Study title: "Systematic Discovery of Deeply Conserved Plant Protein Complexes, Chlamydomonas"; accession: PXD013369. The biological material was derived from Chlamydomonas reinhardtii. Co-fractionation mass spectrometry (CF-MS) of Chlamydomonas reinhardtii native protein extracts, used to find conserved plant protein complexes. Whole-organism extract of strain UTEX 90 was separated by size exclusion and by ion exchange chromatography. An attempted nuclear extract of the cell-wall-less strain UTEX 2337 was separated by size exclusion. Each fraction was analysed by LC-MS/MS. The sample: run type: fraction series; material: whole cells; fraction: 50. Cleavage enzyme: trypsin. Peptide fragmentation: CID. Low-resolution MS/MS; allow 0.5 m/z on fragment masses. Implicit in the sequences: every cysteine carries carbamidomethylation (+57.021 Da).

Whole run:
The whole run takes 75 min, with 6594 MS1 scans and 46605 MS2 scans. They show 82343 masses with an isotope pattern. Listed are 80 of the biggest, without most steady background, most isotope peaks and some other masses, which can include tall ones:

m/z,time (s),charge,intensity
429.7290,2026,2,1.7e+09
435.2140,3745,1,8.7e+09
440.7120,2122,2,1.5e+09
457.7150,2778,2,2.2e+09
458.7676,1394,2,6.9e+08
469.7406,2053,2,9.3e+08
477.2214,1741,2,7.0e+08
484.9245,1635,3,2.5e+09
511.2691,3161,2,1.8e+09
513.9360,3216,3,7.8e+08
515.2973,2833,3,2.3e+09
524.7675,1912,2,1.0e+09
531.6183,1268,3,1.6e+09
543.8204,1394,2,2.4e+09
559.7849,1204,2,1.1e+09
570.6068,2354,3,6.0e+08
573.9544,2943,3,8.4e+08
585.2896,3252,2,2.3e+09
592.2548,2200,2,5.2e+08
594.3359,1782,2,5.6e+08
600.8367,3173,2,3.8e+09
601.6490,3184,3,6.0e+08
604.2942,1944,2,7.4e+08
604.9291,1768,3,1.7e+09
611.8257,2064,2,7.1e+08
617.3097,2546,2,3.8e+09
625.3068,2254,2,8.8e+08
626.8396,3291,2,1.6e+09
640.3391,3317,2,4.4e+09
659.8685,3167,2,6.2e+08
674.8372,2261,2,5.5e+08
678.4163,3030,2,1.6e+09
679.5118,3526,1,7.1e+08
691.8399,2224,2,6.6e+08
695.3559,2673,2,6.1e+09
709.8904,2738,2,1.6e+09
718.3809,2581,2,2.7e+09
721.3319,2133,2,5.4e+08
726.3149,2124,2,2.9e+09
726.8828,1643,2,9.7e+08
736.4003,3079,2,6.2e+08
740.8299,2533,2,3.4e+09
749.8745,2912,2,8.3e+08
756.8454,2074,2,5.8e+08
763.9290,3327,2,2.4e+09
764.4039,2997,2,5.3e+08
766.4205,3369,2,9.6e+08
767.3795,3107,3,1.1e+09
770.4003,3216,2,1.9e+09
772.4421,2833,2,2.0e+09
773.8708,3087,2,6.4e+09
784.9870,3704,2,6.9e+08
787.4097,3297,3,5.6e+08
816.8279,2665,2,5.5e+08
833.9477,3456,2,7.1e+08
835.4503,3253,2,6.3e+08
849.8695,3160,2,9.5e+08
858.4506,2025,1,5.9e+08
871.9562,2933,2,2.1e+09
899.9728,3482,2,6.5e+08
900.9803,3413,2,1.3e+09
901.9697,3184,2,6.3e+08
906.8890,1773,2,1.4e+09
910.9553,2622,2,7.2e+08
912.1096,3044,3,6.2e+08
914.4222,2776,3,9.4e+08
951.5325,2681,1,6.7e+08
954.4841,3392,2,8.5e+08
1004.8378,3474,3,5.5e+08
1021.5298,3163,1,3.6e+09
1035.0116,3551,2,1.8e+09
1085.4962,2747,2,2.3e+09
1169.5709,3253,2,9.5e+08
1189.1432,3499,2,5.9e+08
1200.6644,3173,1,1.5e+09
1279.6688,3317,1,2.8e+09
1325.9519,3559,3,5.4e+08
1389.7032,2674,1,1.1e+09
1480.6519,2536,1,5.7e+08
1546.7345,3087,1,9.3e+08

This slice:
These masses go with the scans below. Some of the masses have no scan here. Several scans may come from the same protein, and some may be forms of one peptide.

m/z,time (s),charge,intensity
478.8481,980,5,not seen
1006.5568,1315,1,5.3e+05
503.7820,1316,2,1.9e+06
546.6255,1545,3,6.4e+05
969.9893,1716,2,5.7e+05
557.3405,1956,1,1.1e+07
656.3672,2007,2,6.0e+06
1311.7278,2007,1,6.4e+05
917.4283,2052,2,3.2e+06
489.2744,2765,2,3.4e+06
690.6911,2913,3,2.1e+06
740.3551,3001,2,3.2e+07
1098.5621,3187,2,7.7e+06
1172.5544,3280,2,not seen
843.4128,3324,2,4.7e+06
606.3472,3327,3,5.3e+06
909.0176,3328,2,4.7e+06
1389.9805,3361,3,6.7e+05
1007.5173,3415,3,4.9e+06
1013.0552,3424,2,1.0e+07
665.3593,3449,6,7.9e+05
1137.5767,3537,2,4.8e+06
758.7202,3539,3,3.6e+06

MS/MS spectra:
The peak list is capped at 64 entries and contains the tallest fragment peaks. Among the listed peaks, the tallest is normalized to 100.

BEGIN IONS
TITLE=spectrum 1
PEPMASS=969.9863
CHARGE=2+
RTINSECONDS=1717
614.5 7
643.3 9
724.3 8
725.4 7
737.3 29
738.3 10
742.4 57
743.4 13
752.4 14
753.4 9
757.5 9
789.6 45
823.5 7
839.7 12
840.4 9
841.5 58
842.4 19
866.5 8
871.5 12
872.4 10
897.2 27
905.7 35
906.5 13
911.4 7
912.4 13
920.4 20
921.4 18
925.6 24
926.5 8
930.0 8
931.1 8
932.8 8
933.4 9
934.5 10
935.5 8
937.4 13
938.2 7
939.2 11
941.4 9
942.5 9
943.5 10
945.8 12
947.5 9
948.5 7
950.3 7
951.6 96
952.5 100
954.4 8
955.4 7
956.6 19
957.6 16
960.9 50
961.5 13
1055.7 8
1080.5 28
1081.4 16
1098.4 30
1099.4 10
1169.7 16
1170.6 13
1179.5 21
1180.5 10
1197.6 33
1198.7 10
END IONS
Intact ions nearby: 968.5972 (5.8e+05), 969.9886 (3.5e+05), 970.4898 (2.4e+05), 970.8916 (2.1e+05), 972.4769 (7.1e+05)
Peptide: no peptide assigned

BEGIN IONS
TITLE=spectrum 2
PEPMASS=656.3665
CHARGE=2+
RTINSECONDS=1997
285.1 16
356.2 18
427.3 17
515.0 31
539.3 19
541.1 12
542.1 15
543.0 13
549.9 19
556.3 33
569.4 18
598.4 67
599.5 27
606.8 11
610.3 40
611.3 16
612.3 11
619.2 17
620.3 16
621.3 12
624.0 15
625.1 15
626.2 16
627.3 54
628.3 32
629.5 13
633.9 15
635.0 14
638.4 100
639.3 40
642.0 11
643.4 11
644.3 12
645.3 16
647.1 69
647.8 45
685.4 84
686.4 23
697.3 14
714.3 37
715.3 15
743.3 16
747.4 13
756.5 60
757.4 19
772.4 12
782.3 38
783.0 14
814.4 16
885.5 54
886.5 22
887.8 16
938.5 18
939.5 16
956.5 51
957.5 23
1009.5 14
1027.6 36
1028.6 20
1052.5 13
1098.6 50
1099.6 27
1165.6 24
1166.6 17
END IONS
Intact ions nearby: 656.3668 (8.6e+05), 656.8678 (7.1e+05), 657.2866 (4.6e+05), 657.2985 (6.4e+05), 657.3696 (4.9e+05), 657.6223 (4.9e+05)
Peptide: NVAAAEASPQLLK [99%]
Protein: SET domain-containing protein (CHLRE_06g283200v5, A0A2K3DPS8)
Labelled peaks:
- y5, 598.4
- y6 +S, 685.4
- y7 +A, 756.5
- y8 +E, 885.5
- y9 +A, 956.5
- y10 +A, 1027.6
- y11 +A, 1098.6
- y11²⁺, 549.9
- b3 +NVA, 285.1
- b4 +A, 356.2
- b5 +A, 427.3
- b6 +E, 556.3
- b7 +A, 627.3
- b8 +S, 714.3
- b11 +PQL, 1052.5
- b12 +L, 1165.6
- y9-H2O, 938.5
- b7-NH3, 610.3
- b8-NH3, 697.3
- prec-H2O²⁺, 647.1
- b7-NH3 13C, 611.3
- y6 13C, 686.4
- b8 13C, 715.3
- y7 13C, 757.4
- y8 13C, 886.5
- y9 13C, 957.5
- y10 13C, 1028.6
- y11 13C, 1099.6
- b12 13C, 1166.6

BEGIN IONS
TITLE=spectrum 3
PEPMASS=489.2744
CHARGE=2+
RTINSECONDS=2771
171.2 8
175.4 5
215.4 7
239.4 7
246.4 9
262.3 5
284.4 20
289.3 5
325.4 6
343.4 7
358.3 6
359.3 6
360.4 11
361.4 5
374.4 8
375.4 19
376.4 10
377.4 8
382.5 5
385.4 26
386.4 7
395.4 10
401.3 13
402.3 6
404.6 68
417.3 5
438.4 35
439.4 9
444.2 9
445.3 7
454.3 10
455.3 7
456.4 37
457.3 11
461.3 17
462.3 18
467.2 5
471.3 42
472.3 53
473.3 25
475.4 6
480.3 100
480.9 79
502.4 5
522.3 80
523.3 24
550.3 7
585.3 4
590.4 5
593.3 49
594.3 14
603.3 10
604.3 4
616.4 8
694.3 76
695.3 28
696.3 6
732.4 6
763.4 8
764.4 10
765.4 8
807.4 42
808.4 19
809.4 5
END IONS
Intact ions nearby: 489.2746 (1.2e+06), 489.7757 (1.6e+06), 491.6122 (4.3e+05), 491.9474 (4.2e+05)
Peptide: GILTAFEAR [99%]
Protein: SET domain-containing protein (CHLRE_06g283200v5, A0A2K3DPS8)
Labelled peaks:
- y2 +AR, 246.4
- y3 +E, 375.4
- y4 +F, 522.3
- y5 +A, 593.3
- y6 +T, 694.3
- y7 +L, 807.4
- y7²⁺, 404.6
- b2 +GI, 171.2
- b3 +L, 284.4
- b4 +T, 385.4
- b5 +A, 456.4
- b6 +F, 603.3
- b7 +E, 732.4
- y3-NH3, 358.3
- b6-H2O, 585.3
- prec-H2O²⁺, 480.3
- b4 13C, 386.4
- b5 13C, 457.3
- y4 13C, 523.3
- y5 13C, 594.3
- b6 13C, 604.3
- y6 13C, 695.3
- y7 13C, 808.4

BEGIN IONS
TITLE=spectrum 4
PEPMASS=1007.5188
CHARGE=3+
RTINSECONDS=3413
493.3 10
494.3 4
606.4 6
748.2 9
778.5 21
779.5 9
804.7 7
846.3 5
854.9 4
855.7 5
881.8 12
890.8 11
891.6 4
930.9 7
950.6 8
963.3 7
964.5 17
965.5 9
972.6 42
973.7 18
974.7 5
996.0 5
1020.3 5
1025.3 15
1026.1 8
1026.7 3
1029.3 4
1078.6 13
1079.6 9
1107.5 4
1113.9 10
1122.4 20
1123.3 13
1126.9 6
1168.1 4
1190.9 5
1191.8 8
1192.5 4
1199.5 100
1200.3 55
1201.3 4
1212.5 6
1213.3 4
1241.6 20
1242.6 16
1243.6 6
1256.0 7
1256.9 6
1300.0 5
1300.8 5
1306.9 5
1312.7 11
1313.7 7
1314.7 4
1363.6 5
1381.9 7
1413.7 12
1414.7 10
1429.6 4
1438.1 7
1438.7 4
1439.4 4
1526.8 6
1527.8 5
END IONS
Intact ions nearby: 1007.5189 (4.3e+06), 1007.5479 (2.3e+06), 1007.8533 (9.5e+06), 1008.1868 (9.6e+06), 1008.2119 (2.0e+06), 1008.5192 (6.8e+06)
Peptide: LRPYLDTLPGPDGVLTAYNWPEEYIK [90%]
Protein: SET domain-containing protein (CHLRE_06g283200v5, A0A2K3DPS8)
Labelled peaks:
- y6, 778.5
- y7 +W, 964.5
- y8 +N, 1078.6
- y9 +Y, 1241.6
- y10 +A, 1312.7
- y11 +T, 1413.7
- y12 +L, 1526.8
- y18²⁺, 1025.3
- b8, 972.6
- b14²⁺, 748.2
- b17²⁺ +LTA, 890.8
- b19²⁺ +YN, 1029.3
- b20²⁺ +W, 1122.4
- b17-H2O²⁺, 881.8
- y6 13C, 779.5
- y7 13C, 965.5
- b8 13C, 973.7
- y8 13C, 1079.6
- y9 13C, 1242.6
- y10 13C, 1313.7
- y11 13C, 1414.7
- y12 13C, 1527.8

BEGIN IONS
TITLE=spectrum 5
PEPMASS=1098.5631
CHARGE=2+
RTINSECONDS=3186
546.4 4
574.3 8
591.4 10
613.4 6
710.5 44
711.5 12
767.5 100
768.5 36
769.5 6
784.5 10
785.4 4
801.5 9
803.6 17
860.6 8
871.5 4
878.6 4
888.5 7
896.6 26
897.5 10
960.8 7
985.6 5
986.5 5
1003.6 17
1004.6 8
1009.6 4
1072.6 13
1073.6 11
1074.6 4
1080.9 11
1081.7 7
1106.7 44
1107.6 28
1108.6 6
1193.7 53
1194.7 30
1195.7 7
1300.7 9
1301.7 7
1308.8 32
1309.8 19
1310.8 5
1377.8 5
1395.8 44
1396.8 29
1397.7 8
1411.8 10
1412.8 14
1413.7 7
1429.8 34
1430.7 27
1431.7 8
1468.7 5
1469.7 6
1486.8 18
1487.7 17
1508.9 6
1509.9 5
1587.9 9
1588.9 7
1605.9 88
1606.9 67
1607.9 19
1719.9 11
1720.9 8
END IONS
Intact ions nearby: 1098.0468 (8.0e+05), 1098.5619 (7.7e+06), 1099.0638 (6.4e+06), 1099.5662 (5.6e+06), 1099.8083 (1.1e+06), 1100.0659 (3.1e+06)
Peptide: LYEANPLSDSPLEGPPEVLR [99%]
Protein: SET domain-containing protein (CHLRE_06g283200v5, A0A2K3DPS8)
Labelled peaks:
- y5, 613.4
- y6 +P, 710.5
- y7 +G, 767.5
- y8 +E, 896.6
- y9 +L, 1009.6
- y10 +P, 1106.7
- y11 +S, 1193.7
- y12 +D, 1308.8
- y13 +S, 1395.8
- y14 +L, 1508.9
- y15 +P, 1605.9
- y15²⁺, 803.6
- y16 +N, 1719.9
- y18²⁺ +EA, 960.8
- b5, 591.4
- b7 +PL, 801.5
- b8 +S, 888.5
- b9 +D, 1003.6
- b12 +SPL, 1300.7
- b13 +E, 1429.8
- b14 +G, 1486.8
- y8-H2O, 878.6
- y13-H2O, 1377.8
- y15-H2O, 1587.9
- b5-NH3, 574.3
- b7-NH3, 784.5
- b8-NH3, 871.5
- b9-H2O, 985.6
- b10-H2O, 1072.6
- b13-H2O, 1411.8
- b13-NH3, 1412.8
- b14-H2O, 1468.7
- b14-NH3, 1469.7
- y16²⁺ or a8, 860.6
- y6 13C, 711.5
- y7 13C, 768.5
- b7-NH3 13C, 785.4
- y8 13C, 897.5
- b9 13C, 1004.6
- y10 13C, 1107.6
- y11 13C, 1194.7
- b12 13C, 1301.7
- y12 13C, 1309.8
- y13 13C, 1396.8
- b13-NH3 13C, 1413.7
- b13 13C, 1430.7
- b14 13C, 1487.7
- y14 13C, 1509.9
- y15 13C, 1606.9
- y16 13C, 1720.9

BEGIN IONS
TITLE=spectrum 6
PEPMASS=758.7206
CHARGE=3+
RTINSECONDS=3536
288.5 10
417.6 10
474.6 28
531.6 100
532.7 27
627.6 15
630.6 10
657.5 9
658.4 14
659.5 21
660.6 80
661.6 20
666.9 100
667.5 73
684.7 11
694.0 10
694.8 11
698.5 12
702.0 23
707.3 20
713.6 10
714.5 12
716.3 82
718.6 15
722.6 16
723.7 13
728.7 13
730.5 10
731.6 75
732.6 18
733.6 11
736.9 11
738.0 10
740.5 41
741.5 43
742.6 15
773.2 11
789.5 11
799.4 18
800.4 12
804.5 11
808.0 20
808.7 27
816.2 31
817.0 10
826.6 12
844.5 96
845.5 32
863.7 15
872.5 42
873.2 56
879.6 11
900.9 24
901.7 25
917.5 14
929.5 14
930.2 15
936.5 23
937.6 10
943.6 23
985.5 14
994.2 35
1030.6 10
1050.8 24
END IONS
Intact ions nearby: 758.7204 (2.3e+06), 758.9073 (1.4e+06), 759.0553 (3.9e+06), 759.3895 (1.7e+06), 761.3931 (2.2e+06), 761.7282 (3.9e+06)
Peptide: MTKDEQALLDWVIAEGGELR [99%]
Protein: SET domain-containing protein (CHLRE_06g283200v5, A0A2K3DPS8)
Labelled peaks:
- y2 +LR, 288.5
- y3 +E, 417.6
- y4 +G, 474.6
- y5 +G, 531.6
- y6 +E, 660.6
- y7 +A, 731.6
- y8 +I, 844.5
- y9 +V, 943.6
- b7, 804.5
- b8 +L, 917.5
- b9 +L, 1030.6
- b12²⁺ +DWV, 716.3
- b15²⁺ +IAE, 872.5
- b18²⁺ +GGE, 994.2
- b19²⁺ +L, 1050.8
- y7-H2O, 713.6
- y7-NH3, 714.5
- y8-H2O or y15-H2O²⁺, 826.6
- y5 13C, 532.7
- y6 13C, 661.6
- y7 13C, 732.6
- y8 13C, 845.5

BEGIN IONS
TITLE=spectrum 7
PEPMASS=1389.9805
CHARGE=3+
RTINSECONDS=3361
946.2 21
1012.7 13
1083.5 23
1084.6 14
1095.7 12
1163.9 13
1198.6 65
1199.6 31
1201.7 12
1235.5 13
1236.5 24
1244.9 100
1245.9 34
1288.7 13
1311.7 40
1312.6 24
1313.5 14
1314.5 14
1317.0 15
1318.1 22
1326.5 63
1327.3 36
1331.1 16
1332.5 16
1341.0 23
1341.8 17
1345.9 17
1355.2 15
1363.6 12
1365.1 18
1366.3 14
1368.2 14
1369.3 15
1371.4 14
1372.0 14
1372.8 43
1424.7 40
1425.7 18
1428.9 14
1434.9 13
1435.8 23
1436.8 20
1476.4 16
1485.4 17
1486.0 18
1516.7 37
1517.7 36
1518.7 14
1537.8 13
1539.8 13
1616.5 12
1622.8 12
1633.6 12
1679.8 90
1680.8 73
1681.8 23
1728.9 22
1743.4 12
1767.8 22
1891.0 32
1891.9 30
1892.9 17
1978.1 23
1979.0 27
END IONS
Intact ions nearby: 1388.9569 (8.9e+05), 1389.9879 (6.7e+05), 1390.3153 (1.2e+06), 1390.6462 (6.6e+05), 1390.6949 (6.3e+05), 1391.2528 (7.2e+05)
Peptide: LDGYGQPHEDASFVYPDNLASPQQILIDASNGASDYGNK picked at isotope +1 [45%]; alternatively LDGYGQPHEDASFVYPDN(deam)LASPQQILIDASNGASDYGNK [25%]; alternatively LDGYGQPHEDASFVYPDNLASPQ(deam)QILIDASNGASDYGNK [10%]; alternatively LDGYGQPHEDASFVYPDNLASPQQ(deam)ILIDASNGASDYGNK [5%]
Protein: phosphoribosylformylglycinamidine synthase (CHLRE_08g364800v5, A8J3Y6)
Labelled peaks (top candidate):
- y11, 1083.5
- y12 +D, 1198.6
- y13 +I, 1311.7
- y14 +L, 1424.7
- y15 +I, 1537.8
- y18 +PQQ, 1891.0
- y18²⁺, 946.2
- y19 +S, 1978.1
- y24²⁺, 1244.9
- y25²⁺ +Y, 1326.5
- b14, 1516.7
- b15 +Y, 1679.8
- b20²⁺, 1095.7
- b26²⁺, 1428.9
- b27²⁺ +I, 1485.4
- b27-H2O²⁺, 1476.4
- y12 13C, 1199.6
- y13 13C, 1312.6
- y14 13C, 1425.7
- b14 13C, 1517.7
- b15 13C, 1680.8
- y19 13C, 1979.0

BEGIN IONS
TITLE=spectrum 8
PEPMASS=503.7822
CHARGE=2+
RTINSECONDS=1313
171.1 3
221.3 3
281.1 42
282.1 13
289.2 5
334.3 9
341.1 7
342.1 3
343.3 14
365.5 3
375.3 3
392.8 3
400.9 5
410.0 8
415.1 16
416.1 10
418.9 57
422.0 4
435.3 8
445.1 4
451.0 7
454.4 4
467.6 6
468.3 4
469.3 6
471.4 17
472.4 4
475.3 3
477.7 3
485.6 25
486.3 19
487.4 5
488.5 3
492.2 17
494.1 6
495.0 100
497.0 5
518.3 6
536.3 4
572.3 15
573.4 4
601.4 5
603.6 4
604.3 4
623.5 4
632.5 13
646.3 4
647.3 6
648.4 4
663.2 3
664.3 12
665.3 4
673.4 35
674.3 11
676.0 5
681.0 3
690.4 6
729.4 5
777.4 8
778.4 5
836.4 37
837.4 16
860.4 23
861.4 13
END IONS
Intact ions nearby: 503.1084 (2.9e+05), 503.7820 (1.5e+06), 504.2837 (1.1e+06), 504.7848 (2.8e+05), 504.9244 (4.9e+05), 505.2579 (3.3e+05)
Peptide: GLYTTQPVK [99%]
Protein: SET domain-containing protein (CHLRE_06g283200v5, A0A2K3DPS8)
Labelled peaks:
- y3 +PVK, 343.3
- y4 +Q, 471.4
- y5 +T, 572.3
- y6 +T, 673.4
- y7 +Y, 836.4
- y7²⁺, 418.9
- b2 +GL, 171.1
- b3 +Y, 334.3
- b4 +T, 435.3
- b5 +T, 536.3
- b6 +Q, 664.3
- b8 +PV, 860.4
- y4-NH3, 454.4
- y7-H2O²⁺, 410.0
- b5-H2O, 518.3
- b6-H2O, 646.3
- b6-NH3, 647.3
- prec-H2O²⁺, 495.0
- y4 13C, 472.4
- y5 13C, 573.4
- b6 13C, 665.3
- y6 13C, 674.3
- y7 13C, 837.4
- b8 13C, 861.4

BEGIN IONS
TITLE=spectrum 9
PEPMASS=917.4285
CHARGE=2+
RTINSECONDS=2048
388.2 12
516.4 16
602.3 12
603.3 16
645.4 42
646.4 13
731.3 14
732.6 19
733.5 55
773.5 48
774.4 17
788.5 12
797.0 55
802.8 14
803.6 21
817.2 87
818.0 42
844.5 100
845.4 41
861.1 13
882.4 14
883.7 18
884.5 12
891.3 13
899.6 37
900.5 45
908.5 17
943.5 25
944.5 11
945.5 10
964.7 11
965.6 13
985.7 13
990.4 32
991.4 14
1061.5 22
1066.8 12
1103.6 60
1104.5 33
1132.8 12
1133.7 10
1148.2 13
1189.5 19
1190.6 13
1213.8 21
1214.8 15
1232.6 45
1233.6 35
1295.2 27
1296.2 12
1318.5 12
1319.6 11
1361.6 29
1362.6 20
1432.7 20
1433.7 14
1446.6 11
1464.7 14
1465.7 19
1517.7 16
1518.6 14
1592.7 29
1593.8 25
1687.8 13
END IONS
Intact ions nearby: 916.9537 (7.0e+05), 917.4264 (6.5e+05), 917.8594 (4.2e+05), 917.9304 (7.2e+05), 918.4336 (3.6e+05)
Peptide: LQCAEECVAQEQAGLK [99%]
Protein: phosphoribosylformylglycinamidine synthase (CHLRE_08g364800v5, A8J3Y6)
Labelled peaks:
- y4, 388.2
- y5 +Q, 516.4
- y6 +E, 645.4
- y7 +Q, 773.5
- y8 +A, 844.5
- y9 +V, 943.5
- y10 +C, 1103.6
- y11 +E, 1232.6
- y12 +E, 1361.6
- y13 +A, 1432.7
- y14 +C, 1592.7
- y14²⁺, 797.0
- y15²⁺ +Q, 861.1
- b5, 602.3
- b6 +E, 731.3
- b7 +C, 891.3
- b8 +V, 990.4
- b9 +A, 1061.5
- b10 +Q, 1189.5
- b11 +E, 1318.5
- b12 +Q, 1446.6
- b13 +A, 1517.7
- b15 +GL, 1687.8
- prec-H2O²⁺, 908.5
- y6 13C, 646.4
- y7 13C, 774.4
- y8 13C, 845.4
- y9 13C, 944.5
- b8 13C, 991.4
- y10 13C, 1104.5
- b10 13C, 1190.6
- y11 13C, 1233.6
- b11 13C, 1319.6
- y12 13C, 1362.6
- y13 13C, 1433.7
- b13 13C, 1518.6
- y14 13C, 1593.8

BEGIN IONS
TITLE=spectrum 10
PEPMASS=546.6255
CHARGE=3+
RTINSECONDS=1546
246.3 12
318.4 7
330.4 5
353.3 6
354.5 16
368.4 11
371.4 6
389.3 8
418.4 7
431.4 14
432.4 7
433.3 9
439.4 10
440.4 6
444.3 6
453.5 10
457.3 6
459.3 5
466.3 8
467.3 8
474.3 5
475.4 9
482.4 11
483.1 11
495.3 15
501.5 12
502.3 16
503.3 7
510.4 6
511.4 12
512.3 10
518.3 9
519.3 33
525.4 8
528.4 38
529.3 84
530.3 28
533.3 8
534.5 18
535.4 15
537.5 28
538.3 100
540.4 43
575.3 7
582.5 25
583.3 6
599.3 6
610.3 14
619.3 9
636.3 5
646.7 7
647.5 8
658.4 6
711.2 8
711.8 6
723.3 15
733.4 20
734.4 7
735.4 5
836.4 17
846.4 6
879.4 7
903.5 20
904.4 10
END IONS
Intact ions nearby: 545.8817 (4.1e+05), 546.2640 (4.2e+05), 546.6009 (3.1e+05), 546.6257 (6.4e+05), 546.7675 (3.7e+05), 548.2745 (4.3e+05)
Peptide: HAKPMAVGLNCALGAK [99%]
Protein: methionine synthase (CHLRE_06g250902v5, A0A2K3DLZ7)
Labelled peaks:
- y5, 459.3
- y6 +C, 619.3
- y7 +N, 733.4
- y8 +L, 846.4
- y9 +G, 903.5
- y11²⁺ +AV, 537.5
- b6, 636.3
- b7²⁺ +V, 368.4
- b9²⁺ +GL, 453.5
- b10²⁺ +N, 510.4
- b14²⁺, 711.2
- y7 13C, 734.4
- y9 13C, 904.4

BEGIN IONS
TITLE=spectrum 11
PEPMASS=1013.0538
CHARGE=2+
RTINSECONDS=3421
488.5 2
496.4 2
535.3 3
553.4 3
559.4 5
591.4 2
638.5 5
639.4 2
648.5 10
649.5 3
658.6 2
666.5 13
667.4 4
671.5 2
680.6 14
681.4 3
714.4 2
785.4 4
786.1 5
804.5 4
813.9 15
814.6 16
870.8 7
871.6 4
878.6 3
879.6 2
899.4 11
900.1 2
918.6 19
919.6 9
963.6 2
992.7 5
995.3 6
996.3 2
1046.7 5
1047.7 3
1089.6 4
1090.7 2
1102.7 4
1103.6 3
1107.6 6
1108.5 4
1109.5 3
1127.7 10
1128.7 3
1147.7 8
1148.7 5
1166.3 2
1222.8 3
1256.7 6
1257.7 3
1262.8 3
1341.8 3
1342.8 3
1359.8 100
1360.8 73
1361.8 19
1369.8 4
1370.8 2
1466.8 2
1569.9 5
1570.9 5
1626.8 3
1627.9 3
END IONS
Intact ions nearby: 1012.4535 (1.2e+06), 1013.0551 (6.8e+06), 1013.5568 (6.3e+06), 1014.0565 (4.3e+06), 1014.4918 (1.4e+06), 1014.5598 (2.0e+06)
Peptide: LDGLGPIPDTQPYVASLLR [99%]
Protein: SET domain-containing protein (CHLRE_06g283200v5, A0A2K3DPS8)
Labelled peaks:
- y4, 488.5
- y5 +A, 559.4
- y6 +V, 658.6
- y8 +PY, 918.6
- y9 +Q, 1046.7
- y10 +T, 1147.7
- y11 +D, 1262.8
- y12 +P, 1359.8
- y12²⁺, 680.6
- y14 +PI, 1569.9
- y15²⁺ +G, 813.9
- y16²⁺ +L, 870.8
- y17²⁺ +G, 899.4
- b6, 553.4
- b7 +I, 666.5
- b9 +PD, 878.6
- b11 +TQ, 1107.6
- b14 +PYV, 1466.8
- y12-H2O, 1341.8
- b6-H2O, 535.3
- b7-H2O, 648.5
- b11-H2O, 1089.6
- a7, 638.5
- b7 13C, 667.4
- y8 13C, 919.6
- y9 13C, 1047.7
- b11 13C, 1108.5
- y10 13C, 1148.7
- y12 13C, 1360.8
- y14 13C, 1570.9

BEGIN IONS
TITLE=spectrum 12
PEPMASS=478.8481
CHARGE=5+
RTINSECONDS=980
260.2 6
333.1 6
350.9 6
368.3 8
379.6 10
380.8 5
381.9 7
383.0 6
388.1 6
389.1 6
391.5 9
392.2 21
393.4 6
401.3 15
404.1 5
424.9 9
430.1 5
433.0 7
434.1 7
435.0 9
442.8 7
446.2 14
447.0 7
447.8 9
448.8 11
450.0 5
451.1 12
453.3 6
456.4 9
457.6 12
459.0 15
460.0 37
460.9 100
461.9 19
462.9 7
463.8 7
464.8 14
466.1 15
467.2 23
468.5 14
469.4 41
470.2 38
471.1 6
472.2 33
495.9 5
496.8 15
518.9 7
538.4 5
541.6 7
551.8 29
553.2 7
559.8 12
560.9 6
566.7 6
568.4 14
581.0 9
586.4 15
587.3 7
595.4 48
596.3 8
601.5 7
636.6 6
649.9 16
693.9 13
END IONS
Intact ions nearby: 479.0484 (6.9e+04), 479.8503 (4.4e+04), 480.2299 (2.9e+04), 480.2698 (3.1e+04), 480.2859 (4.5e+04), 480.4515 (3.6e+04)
Peptide: AHELLHTHYVAGGVEEKDEKK [99%]
Protein: Fe-hydrogenase (hyd1, Q9FYU1)
Labelled peaks:
- y3 +EKK, 404.1
- y10²⁺, 559.8
- y11²⁺ +A, 595.4
- b4, 451.1
- b9²⁺, 551.8
- b13²⁺, 693.9

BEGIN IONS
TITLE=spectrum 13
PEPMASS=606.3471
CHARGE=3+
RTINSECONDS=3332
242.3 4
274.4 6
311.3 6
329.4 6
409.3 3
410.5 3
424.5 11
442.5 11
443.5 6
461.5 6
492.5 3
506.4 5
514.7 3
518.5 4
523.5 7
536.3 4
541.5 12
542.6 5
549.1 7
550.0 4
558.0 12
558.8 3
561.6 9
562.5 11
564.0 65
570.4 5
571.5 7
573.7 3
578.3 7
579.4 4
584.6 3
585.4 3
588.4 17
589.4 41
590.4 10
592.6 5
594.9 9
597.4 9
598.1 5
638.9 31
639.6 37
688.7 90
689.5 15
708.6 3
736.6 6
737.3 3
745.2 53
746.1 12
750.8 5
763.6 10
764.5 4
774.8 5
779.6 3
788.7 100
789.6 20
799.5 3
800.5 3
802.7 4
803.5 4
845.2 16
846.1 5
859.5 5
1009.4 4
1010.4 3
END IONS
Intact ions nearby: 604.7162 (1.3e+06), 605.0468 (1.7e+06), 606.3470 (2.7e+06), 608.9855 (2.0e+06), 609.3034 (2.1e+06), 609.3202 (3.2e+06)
Peptide: GALSLVPVLDLVNHDVR [95%]
Protein: SET domain-containing protein (CHLRE_06g283200v5, A0A2K3DPS8)
Labelled peaks:
- y11²⁺, 638.9
- y12²⁺ +V, 688.7
- y13²⁺ +L, 745.2
- y14²⁺ +S, 788.7
- y15²⁺ +L, 845.2
- y15³⁺, 564.0
- b3 +GAL, 242.3
- b5 +SL, 442.5
- b8 +VPV, 737.3
- b12²⁺, 589.4
- b15-H2O²⁺, 763.6

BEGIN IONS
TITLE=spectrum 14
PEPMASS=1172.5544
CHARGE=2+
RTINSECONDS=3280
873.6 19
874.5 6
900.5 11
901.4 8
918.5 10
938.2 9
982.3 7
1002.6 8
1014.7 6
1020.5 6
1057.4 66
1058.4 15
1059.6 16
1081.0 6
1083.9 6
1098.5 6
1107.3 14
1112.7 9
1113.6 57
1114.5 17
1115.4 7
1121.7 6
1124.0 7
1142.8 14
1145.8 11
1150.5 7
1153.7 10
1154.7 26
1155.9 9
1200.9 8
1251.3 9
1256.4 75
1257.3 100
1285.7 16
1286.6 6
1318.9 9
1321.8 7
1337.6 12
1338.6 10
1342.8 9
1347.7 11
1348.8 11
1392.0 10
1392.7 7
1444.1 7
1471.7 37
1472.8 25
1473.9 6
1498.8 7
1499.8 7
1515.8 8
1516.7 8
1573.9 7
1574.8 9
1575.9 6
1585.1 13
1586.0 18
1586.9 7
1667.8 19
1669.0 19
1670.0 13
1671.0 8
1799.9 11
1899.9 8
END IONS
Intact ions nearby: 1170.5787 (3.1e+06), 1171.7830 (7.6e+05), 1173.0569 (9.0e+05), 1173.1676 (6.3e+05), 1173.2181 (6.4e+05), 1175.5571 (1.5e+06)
Peptide: TNETVWDRPADWPVTMQGQI [99%]
Protein: Uncharacterized protein (CHLRE_04g231124v5, A8JIB8)
Labelled peaks:
- y8, 873.6
- y9 +W, 1059.6
- y12 +PAD, 1342.8
- y13 +R, 1498.8
- y15 +WD, 1799.9
- y15²⁺, 900.5
- b8, 1002.6
- b11 +PAD, 1285.7
- b12 +W, 1471.7
- b14 +PV, 1667.8
- b16 +TM, 1899.9
- b19²⁺ +QGQ, 1107.3
- y8 13C, 874.5
- b11 13C, 1286.6
- b12 13C, 1472.8
- y13 13C, 1499.8
- b14 13C, 1669.0

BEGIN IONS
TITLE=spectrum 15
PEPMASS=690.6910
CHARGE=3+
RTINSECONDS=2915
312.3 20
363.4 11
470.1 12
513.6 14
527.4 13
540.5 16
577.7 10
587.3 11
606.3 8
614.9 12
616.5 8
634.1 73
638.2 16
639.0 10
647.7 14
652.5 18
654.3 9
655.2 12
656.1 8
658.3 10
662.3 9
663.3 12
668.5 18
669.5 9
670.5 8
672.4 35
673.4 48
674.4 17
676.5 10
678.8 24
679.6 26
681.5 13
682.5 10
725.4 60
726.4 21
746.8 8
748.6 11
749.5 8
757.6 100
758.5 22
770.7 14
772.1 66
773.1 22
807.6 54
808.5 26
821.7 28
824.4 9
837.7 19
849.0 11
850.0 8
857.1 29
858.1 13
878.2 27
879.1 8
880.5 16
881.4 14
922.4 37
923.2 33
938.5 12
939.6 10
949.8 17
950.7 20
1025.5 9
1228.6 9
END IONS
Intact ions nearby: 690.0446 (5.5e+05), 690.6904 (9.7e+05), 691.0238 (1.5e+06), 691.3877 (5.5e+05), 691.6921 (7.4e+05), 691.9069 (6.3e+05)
Peptide: EWLKPIMFSGGVGQIDHR [99%]
Protein: phosphoribosylformylglycinamidine synthase (CHLRE_08g364800v5, A8J3Y6)
Labelled peaks:
- y2 +HR, 312.3
- y4 +ID, 540.5
- y5 +Q, 668.5
- y6 +G, 725.4
- y6²⁺, 363.4
- y7 +V, 824.4
- y9 +GG, 938.5
- y9²⁺, 470.1
- y10 +S, 1025.5
- y10²⁺, 513.6
- y12²⁺ +MF, 652.5
- y14²⁺ +PI, 757.6
- y15²⁺ +K, 821.7
- y16²⁺ +L, 878.2
- b5, 654.3
- b12²⁺, 673.4
- y7-NH3, 807.6
- y5 13C, 669.5
- y6 13C, 726.4
- y7-NH3 13C, 808.5

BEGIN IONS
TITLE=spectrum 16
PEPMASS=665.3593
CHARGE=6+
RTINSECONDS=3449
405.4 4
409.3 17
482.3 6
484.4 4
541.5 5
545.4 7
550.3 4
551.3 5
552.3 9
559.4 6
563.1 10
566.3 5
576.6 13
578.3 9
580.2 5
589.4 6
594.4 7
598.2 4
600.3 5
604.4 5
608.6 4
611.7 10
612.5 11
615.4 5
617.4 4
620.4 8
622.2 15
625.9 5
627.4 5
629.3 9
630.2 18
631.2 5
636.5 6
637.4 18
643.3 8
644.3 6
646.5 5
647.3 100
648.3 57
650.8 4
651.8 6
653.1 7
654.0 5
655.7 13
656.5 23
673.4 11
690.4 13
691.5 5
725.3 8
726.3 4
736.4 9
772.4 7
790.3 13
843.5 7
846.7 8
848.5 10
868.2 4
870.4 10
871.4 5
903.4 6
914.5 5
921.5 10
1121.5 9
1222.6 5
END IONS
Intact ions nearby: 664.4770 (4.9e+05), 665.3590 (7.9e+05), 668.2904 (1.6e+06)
Peptide: unidentified

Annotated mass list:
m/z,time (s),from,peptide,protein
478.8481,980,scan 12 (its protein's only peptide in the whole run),AHELLHTHYVAGGVEEKDEKK,hyd1 (rests on one peptide)
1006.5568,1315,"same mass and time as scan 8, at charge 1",GLYTTQPVK,SET domain-containing protein (A0A2K3DPS8)
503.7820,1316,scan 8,GLYTTQPVK,SET domain-containing protein (A0A2K3DPS8)
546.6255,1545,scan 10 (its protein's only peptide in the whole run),HAKPMAVGLNCALGAK,methionine synthase (A0A2K3DLZ7) (rests on one peptide)
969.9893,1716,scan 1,not assigned,-
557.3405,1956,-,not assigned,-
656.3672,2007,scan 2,NVAAAEASPQLLK,SET domain-containing protein (A0A2K3DPS8)
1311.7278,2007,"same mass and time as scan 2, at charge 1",NVAAAEASPQLLK,SET domain-containing protein (A0A2K3DPS8)
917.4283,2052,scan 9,LQCAEECVAQEQAGLK,phosphoribosylformylglycinamidine synthase (A8J3Y6)
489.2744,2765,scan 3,GILTAFEAR,SET domain-containing protein (A0A2K3DPS8)
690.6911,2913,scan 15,EWLKPIMFSGGVGQIDHR,phosphoribosylformylglycinamidine synthase (A8J3Y6)
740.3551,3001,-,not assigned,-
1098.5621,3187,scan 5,LYEANPLSDSPLEGPPEVLR,SET domain-containing protein (A0A2K3DPS8)
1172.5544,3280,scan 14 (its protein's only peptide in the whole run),TNETVWDRPADWPVTMQGQI,Uncharacterized protein (A8JIB8) (rests on one peptide)
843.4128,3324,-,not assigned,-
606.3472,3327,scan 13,GALSLVPVLDLVNHDVR,SET domain-containing protein (A0A2K3DPS8)
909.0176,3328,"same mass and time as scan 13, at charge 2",GALSLVPVLDLVNHDVR,SET domain-containing protein (A0A2K3DPS8)
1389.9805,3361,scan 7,LDGYGQPHEDASFVYPDNLASPQQILIDASNGASDYGNK picked at isotope +1 (modification uncertain),phosphoribosylformylglycinamidine synthase (A8J3Y6)
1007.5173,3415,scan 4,LRPYLDTLPGPDGVLTAYNWPEEYIK,SET domain-containing protein (A0A2K3DPS8)
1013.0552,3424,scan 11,LDGLGPIPDTQPYVASLLR,SET domain-containing protein (A0A2K3DPS8)
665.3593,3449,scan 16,not assigned,-
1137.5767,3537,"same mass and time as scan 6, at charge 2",MTKDEQALLDWVIAEGGELR,SET domain-containing protein (A0A2K3DPS8)
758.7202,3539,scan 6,MTKDEQALLDWVIAEGGELR,SET domain-containing protein (A0A2K3DPS8)

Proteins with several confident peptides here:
- Scans 2, 3, 4, 5, 6, 8, 11 and 13: 8 peptides of SET domain-containing protein (CHLRE_06g283200v5, A0A2K3DPS8). These scans cover residues 1-20, 32-40, 58-70, 79-104, 170-186, 249-268 and 276-303 of its 335 residues.
- Scans 7, 9 and 15: 3 peptides of phosphoribosylformylglycinamidine synthase (CHLRE_08g364800v5, A8J3Y6). These scans cover residues 438-476, 500-517 and 1092-1107 of its 1403 residues.